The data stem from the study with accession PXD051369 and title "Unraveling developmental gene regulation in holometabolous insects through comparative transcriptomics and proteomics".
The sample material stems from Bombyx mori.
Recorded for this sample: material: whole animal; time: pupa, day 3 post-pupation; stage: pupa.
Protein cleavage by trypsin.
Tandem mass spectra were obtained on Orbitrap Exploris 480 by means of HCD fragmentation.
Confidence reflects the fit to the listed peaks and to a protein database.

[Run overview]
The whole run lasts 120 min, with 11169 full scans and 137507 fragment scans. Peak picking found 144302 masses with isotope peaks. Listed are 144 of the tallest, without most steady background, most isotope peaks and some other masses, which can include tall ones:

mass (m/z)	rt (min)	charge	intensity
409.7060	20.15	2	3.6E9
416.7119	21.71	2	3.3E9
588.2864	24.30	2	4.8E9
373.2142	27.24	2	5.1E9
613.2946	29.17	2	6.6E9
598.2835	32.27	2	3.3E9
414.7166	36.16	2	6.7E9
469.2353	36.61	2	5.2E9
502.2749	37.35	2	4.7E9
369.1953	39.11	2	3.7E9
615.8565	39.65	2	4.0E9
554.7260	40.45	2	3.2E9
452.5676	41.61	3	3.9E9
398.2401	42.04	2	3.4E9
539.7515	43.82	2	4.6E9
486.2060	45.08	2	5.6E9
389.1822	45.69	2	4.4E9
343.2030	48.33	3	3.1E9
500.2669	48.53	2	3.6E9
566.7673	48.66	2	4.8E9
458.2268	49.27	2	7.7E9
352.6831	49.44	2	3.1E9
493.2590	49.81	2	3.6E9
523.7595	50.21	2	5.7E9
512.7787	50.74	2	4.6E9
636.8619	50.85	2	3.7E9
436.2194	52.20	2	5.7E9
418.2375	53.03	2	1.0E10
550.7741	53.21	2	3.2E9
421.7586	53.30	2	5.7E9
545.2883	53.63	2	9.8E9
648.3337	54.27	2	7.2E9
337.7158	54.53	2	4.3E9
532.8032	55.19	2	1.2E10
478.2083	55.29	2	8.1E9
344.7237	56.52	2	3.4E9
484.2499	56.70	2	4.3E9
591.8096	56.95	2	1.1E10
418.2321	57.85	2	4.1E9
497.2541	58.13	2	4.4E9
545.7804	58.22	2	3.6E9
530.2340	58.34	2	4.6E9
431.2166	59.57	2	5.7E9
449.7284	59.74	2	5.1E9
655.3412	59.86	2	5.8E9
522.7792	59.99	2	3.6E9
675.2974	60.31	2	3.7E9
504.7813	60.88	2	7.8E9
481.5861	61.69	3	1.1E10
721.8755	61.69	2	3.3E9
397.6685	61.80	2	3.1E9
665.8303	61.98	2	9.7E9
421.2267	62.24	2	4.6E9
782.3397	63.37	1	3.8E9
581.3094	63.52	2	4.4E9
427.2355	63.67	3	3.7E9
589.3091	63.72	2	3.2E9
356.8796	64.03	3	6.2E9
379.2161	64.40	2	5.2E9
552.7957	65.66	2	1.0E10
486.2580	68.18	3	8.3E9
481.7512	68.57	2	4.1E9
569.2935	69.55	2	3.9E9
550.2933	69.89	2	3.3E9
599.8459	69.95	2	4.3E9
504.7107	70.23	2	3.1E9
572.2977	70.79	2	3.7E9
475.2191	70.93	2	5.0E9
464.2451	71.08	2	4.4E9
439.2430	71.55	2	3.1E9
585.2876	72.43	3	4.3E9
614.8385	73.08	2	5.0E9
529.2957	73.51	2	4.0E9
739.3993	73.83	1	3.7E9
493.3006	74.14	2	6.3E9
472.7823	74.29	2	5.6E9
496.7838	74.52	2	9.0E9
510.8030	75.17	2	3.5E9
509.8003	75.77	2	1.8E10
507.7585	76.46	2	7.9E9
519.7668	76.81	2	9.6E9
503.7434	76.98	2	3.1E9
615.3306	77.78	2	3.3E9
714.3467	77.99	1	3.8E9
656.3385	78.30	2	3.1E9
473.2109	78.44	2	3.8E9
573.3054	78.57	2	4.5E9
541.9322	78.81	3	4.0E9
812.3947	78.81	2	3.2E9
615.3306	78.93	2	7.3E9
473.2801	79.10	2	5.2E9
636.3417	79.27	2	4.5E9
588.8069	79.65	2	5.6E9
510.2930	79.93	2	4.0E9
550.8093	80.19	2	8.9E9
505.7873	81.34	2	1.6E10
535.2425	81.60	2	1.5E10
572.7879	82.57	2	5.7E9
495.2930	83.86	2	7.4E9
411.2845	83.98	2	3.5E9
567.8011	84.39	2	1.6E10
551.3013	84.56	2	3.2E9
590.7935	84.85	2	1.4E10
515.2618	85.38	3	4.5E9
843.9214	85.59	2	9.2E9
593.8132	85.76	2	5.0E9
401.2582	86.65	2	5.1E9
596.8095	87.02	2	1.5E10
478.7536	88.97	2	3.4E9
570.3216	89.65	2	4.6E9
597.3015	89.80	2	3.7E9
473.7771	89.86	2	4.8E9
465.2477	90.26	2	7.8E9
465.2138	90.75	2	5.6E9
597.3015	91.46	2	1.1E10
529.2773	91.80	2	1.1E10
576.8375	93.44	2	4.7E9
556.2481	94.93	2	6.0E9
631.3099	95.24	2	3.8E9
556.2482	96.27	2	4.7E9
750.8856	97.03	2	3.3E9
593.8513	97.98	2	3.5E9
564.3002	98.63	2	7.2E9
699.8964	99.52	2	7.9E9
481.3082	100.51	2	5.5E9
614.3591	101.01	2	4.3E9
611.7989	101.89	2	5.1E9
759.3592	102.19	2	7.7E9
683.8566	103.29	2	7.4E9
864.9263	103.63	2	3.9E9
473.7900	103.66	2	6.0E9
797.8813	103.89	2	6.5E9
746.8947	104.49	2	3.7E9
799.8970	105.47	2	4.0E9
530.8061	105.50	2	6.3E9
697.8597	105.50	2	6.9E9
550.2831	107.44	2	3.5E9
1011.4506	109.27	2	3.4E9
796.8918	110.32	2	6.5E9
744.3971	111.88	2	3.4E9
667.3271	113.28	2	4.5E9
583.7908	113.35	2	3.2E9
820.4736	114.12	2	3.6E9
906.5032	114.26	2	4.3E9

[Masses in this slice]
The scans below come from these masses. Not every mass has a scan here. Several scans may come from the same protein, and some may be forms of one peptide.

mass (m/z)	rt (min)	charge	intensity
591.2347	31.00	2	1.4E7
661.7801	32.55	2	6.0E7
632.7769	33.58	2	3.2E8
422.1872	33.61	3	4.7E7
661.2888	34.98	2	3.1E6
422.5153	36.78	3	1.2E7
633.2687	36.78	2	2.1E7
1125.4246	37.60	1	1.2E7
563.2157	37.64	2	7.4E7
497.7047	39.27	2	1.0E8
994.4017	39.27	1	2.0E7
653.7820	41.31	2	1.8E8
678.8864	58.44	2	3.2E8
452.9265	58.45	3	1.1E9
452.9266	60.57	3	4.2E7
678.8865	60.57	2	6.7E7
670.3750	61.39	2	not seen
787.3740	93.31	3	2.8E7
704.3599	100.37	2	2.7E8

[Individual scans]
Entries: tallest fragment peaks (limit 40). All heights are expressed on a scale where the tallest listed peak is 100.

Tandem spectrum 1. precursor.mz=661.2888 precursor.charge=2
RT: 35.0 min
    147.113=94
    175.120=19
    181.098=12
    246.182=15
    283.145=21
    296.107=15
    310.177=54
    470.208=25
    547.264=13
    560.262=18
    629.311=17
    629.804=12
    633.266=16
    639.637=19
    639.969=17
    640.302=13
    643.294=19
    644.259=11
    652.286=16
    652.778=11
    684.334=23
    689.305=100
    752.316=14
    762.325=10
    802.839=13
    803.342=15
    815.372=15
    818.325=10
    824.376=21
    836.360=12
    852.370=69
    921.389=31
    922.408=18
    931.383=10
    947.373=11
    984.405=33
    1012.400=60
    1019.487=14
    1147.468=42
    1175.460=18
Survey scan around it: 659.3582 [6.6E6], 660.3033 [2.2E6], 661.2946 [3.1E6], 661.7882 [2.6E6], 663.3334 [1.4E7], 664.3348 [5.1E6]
Peak annotations: 147.113 [y1], 310.177 [y2], 470.208 [y3], 633.266 [y4], 560.262 [b4], 689.305 [b5], 852.370 [b6], 1012.400 [b7], 1175.460 [b8], 824.376 [a6], 984.405 [a7], 1147.468 [a8], 652.286 [prec-H2O^2], 652.778 [prec-NH3^2]
Ranking: {"[Carbamidomethyl]-RNTMEYC[Carbamidomethyl]YK": "40%", "RNTM[Carbamidomethyl]EYC[Carbamidomethyl]YK": "20%"}
Too few site-determining ions to place the modification firmly.

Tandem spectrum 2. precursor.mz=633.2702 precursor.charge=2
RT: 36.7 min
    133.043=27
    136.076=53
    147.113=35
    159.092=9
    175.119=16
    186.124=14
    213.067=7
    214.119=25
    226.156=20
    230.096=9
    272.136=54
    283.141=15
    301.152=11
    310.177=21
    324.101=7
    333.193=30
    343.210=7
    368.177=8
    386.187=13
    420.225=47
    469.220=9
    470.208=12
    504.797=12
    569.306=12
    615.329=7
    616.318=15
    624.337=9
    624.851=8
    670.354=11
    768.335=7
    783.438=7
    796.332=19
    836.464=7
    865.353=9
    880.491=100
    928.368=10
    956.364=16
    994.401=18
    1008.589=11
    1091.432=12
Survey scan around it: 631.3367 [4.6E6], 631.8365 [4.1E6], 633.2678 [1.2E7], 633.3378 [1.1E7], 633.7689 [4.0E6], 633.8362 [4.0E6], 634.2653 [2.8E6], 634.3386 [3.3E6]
Peak annotations: 147.113 [y1], 310.177 [y2], 470.208 [y3], 994.401 [y7], 272.136 [b2], 796.332 [b6], 956.364 [b7], 768.335 [a6], 928.368 [a7], 133.043 [imm C(cam)], 136.076 [imm Y]
Ranking: {"RN[Deamidated]TMEYC[Carbamidomethyl]YK": "98%"}

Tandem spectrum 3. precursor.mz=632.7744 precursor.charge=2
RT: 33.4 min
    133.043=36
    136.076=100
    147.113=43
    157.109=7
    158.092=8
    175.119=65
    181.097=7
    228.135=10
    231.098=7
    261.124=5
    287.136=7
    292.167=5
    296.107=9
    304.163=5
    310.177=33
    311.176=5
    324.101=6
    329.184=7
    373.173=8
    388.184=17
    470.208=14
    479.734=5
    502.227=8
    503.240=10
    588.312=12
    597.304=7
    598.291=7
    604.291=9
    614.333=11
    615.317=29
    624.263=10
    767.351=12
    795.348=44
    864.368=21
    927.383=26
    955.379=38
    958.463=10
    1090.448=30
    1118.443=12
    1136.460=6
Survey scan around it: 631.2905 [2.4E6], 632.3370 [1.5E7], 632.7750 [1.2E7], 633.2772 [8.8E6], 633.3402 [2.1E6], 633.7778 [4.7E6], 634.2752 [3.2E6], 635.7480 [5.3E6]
Compared with scan 2, this peptide measures about 0.99 Da lighter. Shared peaks include that scan's y1, y2 and y3. Moved by the same mass: that scan's b6 to 795.348, b7 to 955.379.
Peak annotations: 147.113 [y1], 310.177 [y2], 470.208 [y3], 503.240 [b4], 795.348 [b6], 955.379 [b7], 1118.443 [b8], 292.167 [y2-H2O], 767.351 [a6], 927.383 [a7], 1090.448 [a8], 624.263 [prec-NH3^2], 296.107 [int. YC[Carbamidomethyl]-CO], 324.101 [int. YC[Carbamidomethyl]], 133.043 [imm C(cam)], 136.076 [imm Y]
Ranking: {"RNTMEYC[Carbamidomethyl]YK": "99%"}

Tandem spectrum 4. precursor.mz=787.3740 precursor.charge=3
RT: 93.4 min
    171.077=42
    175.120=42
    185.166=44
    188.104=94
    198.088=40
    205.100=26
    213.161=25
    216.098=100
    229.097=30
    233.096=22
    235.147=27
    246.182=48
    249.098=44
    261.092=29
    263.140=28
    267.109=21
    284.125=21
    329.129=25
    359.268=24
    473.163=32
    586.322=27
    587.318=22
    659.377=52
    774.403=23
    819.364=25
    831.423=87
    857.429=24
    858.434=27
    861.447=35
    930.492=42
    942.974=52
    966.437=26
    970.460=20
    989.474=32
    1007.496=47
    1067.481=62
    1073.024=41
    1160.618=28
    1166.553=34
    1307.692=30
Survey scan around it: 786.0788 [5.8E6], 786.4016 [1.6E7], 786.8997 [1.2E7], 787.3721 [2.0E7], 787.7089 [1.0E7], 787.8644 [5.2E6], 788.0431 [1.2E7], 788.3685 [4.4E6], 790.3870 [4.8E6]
Peak annotations: none
Ranking: not identified

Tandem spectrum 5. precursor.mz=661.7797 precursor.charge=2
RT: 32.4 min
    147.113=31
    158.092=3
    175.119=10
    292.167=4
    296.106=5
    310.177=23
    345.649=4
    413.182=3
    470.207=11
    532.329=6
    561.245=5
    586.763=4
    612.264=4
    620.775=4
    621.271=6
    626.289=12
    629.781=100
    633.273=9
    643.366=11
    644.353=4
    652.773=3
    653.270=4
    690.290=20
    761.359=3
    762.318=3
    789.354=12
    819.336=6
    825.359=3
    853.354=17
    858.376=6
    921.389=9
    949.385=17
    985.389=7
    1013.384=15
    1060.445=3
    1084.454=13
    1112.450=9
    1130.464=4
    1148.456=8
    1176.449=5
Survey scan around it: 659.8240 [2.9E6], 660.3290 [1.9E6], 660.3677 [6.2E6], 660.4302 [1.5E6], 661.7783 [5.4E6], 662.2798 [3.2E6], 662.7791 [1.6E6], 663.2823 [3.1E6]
Compared with scan 3, the neutral mass is about 58.01 Da heavier. Shared peaks include that scan's y1, y2 and y3. Shifted by that mass: that scan's b4 to 561.245, b6 to 853.354, b7 to 1013.384, b8 to 1176.449.
Peak annotations: 147.113 [y1], 310.177 [y2], 470.207 [y3], 633.273 [y4], 762.318 [y5], 561.245 [b4], 690.290 [b5], 345.649 [b5^2], 853.354 [b6], 1013.384 [b7], 1176.449 [b8], 292.167 [y2-H2O], 1060.445 [y8-CH4SO], 626.289 [b5-CH4SO], 789.354 [b6-CH4SO], 949.385 [b7-CH4SO], 1112.450 [b8-CH4SO], 825.359 [a6], 985.389 [a7], 1148.456 [a8], 629.781 [prec-CH4SO^2], 652.773 [prec-H2O^2], 653.270 [prec-NH3^2]
Ranking: {"[Acetyl]-RNTM[Oxidation]EYC[Carbamidomethyl]YK": "70%"}

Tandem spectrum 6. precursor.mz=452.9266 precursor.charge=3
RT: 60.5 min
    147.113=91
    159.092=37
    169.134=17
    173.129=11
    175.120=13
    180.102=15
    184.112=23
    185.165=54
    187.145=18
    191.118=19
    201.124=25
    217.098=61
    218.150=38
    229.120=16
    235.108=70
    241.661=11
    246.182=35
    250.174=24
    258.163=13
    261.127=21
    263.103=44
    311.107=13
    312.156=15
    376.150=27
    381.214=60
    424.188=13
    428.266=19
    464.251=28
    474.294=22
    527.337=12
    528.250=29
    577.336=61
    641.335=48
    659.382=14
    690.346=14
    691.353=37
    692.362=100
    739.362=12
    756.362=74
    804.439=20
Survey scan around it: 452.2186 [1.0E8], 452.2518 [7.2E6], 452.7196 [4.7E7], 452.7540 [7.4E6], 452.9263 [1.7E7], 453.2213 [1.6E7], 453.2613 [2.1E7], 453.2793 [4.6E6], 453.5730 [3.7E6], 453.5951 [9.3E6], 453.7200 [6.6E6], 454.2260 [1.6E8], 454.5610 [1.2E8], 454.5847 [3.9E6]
Peak annotations: 147.113 [y1], 246.182 [y2], 474.294 [y4], 659.382 [y6], 428.266 [b3], 527.337 [b4], 159.092 [imm W]
Ranking: {"KLWVGNGQDIVK": "99%"}

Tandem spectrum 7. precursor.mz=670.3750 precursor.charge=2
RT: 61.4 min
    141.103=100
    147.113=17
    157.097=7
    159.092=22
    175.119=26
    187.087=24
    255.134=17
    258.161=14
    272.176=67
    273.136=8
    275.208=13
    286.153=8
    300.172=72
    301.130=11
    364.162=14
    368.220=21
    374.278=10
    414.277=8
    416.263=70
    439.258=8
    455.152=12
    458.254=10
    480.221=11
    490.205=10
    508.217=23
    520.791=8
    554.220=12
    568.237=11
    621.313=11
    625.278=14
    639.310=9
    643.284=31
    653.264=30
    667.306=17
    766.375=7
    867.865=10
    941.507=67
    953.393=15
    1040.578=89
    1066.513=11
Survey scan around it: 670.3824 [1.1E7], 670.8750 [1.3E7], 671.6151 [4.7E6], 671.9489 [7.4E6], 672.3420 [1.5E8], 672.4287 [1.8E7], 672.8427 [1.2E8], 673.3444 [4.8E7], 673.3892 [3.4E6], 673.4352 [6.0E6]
Peak annotations: 147.113 [y1], 275.208 [y2], 374.278 [y3], 941.507 [y9], 1040.578 [y10], 520.791 [y10^2], 300.172 [b2], 272.176 [a2], 159.092 [imm W]
Ranking: {"LWVGN[Ammonia-loss]GQDIVKK": "25%", "LWVGNGQ[Ammonia-loss]DIVKK": "10%"}
Too few site-determining ions to place the modification firmly.

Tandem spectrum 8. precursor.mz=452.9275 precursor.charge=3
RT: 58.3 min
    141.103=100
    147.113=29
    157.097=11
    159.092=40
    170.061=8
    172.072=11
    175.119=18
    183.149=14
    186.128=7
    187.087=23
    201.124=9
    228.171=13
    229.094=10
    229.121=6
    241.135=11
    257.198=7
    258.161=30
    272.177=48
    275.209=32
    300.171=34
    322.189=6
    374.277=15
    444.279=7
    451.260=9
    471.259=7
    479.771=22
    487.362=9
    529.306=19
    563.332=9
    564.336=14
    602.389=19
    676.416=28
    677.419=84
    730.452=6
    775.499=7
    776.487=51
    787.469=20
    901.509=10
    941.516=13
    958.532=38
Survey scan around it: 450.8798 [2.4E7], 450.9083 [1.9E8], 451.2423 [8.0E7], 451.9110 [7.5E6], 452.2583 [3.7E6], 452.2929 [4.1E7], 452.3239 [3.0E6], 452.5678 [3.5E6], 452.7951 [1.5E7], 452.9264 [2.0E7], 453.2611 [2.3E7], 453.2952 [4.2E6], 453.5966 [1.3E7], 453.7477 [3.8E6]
Peak annotations: 147.113 [y1], 275.209 [y2], 374.277 [y3], 487.362 [y4], 602.389 [y5], 730.452 [y6], 787.469 [y7], 901.509 [y8], 451.260 [y8^2], 958.532 [y9], 479.771 [y9^2], 529.306 [y10^2], 300.171 [b2], 257.198 [y2-H2O], 941.516 [y9-NH3], 471.259 [y9-NH3^2], 272.177 [a2], 157.097 [int. VG], 172.072 [int. GN], 201.124 [int. DI-CO], 228.171 [int. VK], 229.094 [int. GNG], 229.121 [int. DI], 159.092 [imm W]
Ranking: {"LWVGNGQDIVKK": "99%"}

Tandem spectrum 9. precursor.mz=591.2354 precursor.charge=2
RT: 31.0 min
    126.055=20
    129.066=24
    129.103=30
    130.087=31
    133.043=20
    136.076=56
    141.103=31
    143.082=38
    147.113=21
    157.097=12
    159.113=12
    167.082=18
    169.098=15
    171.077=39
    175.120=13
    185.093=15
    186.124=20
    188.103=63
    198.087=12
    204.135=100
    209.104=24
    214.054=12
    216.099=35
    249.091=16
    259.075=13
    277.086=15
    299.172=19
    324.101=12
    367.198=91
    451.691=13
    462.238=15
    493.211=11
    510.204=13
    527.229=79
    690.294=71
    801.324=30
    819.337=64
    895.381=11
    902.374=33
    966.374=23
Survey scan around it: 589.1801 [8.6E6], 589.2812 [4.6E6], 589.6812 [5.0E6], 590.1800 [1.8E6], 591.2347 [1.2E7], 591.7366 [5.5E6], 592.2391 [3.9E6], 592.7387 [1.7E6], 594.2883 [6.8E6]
Peak annotations: none
Ranking: no confident match

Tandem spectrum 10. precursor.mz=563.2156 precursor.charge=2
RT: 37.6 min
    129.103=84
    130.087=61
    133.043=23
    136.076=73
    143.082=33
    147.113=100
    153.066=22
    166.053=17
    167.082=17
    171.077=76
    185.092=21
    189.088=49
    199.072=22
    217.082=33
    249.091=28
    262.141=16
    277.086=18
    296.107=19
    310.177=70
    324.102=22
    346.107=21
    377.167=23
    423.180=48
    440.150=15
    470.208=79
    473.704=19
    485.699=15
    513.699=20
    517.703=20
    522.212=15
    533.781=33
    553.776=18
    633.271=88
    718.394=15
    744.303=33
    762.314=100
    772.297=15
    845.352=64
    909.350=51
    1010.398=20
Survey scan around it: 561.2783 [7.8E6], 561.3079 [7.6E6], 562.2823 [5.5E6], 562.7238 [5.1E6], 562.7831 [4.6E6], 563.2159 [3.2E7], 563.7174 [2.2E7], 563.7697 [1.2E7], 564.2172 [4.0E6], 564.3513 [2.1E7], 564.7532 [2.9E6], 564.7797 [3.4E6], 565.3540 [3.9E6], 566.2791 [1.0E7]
Compared with scan 2, this peptide measures about 140.11 Da lighter. The peaks in common include that scan's y1, y2 and y3.
Peak annotations: 147.113 [y1], 310.177 [y2], 470.208 [y3], 633.271 [y4], 762.314 [y5], 909.350 [y6], 1010.398 [y7], 217.082 [b2], 129.103 [y1-H2O], 130.087 [y1-NH3], 744.303 [y5-H2O], 845.352 [y6-CH4SO], 199.072 [b2-H2O], 346.107 [b3-H2O], 189.088 [a2], 249.091 [int. TM[Oxidation]], 277.086 [int. M[Oxidation]E], 296.107 [int. YC[Carbamidomethyl]-CO], 324.102 [int. YC[Carbamidomethyl]], 440.150 [int. M[Oxidation]EY], 133.043 [imm C(cam)], 136.076 [imm Y]
Ranking: {"N[Deamidated]TM[Oxidation]EYC[Carbamidomethyl]YK": "99%"}

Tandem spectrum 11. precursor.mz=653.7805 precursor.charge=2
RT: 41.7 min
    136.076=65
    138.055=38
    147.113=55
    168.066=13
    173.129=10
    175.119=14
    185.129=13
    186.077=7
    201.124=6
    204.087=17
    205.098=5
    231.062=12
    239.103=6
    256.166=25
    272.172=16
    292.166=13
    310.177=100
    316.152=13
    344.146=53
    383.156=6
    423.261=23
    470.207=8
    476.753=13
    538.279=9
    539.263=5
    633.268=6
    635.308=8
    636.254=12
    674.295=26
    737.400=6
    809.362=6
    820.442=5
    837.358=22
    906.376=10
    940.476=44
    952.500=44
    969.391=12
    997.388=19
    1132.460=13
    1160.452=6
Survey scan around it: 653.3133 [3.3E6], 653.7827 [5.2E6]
Peak annotations: 147.113 [y1], 310.177 [y2], 470.207 [y3], 633.268 [y4], 674.295 [b5], 837.358 [b6], 997.388 [b7], 1160.452 [b8], 292.166 [y2-H2O], 809.362 [a6], 969.391 [a7], 1132.460 [a8], 136.076 [imm Y]
Ranking: {"[Acetyl]-RNTMEYC[Carbamidomethyl]YK": "35%"}

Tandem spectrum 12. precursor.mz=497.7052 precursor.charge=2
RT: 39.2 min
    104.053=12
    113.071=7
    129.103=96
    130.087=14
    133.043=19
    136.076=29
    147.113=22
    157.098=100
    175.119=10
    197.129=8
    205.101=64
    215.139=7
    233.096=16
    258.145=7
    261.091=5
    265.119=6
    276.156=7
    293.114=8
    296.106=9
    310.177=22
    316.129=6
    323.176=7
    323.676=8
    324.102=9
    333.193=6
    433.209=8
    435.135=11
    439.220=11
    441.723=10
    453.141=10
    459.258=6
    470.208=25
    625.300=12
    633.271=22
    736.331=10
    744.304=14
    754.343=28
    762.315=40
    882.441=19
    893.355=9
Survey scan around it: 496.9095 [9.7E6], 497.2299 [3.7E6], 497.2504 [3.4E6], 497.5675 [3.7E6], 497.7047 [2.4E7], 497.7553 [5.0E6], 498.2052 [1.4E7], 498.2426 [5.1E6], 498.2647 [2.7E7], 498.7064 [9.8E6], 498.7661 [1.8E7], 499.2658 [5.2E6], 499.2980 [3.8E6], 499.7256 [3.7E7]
Against scan 3, this peptide measures about 270.14 Da lighter. The peaks in common include scan 3's y1, y2 and y3. Shifted by that mass: that scan's b4 to 233.096 (b2 here).
Peak annotations: 147.113 [y1], 310.177 [y2], 470.208 [y3], 633.271 [y4], 762.315 [y5], 893.355 [y6], 233.096 [b2], 129.103 [y1-H2O], 130.087 [y1-NH3], 744.304 [y5-H2O], 205.101 [a2], 104.053 [imm M], 133.043 [imm C(cam)], 136.076 [imm Y]
Ranking: {"TMEYC[Carbamidomethyl]YK": "99%"}

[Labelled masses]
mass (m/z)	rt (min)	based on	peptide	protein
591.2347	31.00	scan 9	no label	-
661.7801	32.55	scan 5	[Acetyl]-RNTM[Oxidation]EYC[Carbamidomethyl]YK (uncertain)	Low molecular mass lipoprotein PBMHP-12 (P09335) (or a close relative), if the peptide is right
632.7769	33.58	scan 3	RNTMEYC[Carbamidomethyl]YK	Low molecular mass lipoprotein PBMHP-12 (P09335) (or a close relative)
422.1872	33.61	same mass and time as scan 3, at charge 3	RNTMEYC[Carbamidomethyl]YK	Low molecular mass lipoprotein PBMHP-12 (P09335) (or a close relative)
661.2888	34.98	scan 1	[Carbamidomethyl]-RNTMEYC[Carbamidomethyl]YK (only a guess)	Low molecular mass lipoprotein PBMHP-12 (P09335) (or a close relative), if the peptide is right
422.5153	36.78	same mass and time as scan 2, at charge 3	RN[Deamidated]TMEYC[Carbamidomethyl]YK	Low molecular mass lipoprotein PBMHP-12 (P09335) (or a close relative)
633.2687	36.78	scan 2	RN[Deamidated]TMEYC[Carbamidomethyl]YK	Low molecular mass lipoprotein PBMHP-12 (P09335) (or a close relative)
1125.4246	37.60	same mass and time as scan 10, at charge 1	N[Deamidated]TM[Oxidation]EYC[Carbamidomethyl]YK	Low molecular mass lipoprotein PBMHP-12 (P09335) (or a close relative)
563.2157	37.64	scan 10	N[Deamidated]TM[Oxidation]EYC[Carbamidomethyl]YK	Low molecular mass lipoprotein PBMHP-12 (P09335) (or a close relative)
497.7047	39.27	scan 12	TMEYC[Carbamidomethyl]YK	Low molecular mass lipoprotein PBMHP-12 (P09335) (or a close relative)
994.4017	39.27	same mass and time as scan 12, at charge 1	TMEYC[Carbamidomethyl]YK	Low molecular mass lipoprotein PBMHP-12 (P09335) (or a close relative)
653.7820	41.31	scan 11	[Acetyl]-RNTMEYC[Carbamidomethyl]YK (only a guess)	Low molecular mass lipoprotein PBMHP-12 (P09335) (or a close relative), if the peptide is right
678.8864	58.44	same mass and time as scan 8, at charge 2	LWVGNGQDIVKK	Low molecular mass lipoprotein PBMHP-12 (P09335)
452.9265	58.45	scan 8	LWVGNGQDIVKK	Low molecular mass lipoprotein PBMHP-12 (P09335)
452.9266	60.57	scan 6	KLWVGNGQDIVK	Low molecular mass lipoprotein PBMHP-12 (P09335)
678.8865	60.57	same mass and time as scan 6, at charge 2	KLWVGNGQDIVK	Low molecular mass lipoprotein PBMHP-12 (P09335)
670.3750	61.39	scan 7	LWVGN[Ammonia-loss]GQDIVKK (only a guess)	Low molecular mass lipoprotein PBMHP-12 (P09335), if the peptide is right
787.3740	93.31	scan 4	no label	-
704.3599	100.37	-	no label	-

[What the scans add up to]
- Scans 2, 3, 6, 8, 10 and 12: 5 peptides of Low molecular mass lipoprotein PBMHP-12 (P09335). These scans cover residues 78-98 of its 264 residues. 3 of the peptides could also come from a close relative. Scans 1, 5, 7 and 11 may belong here too.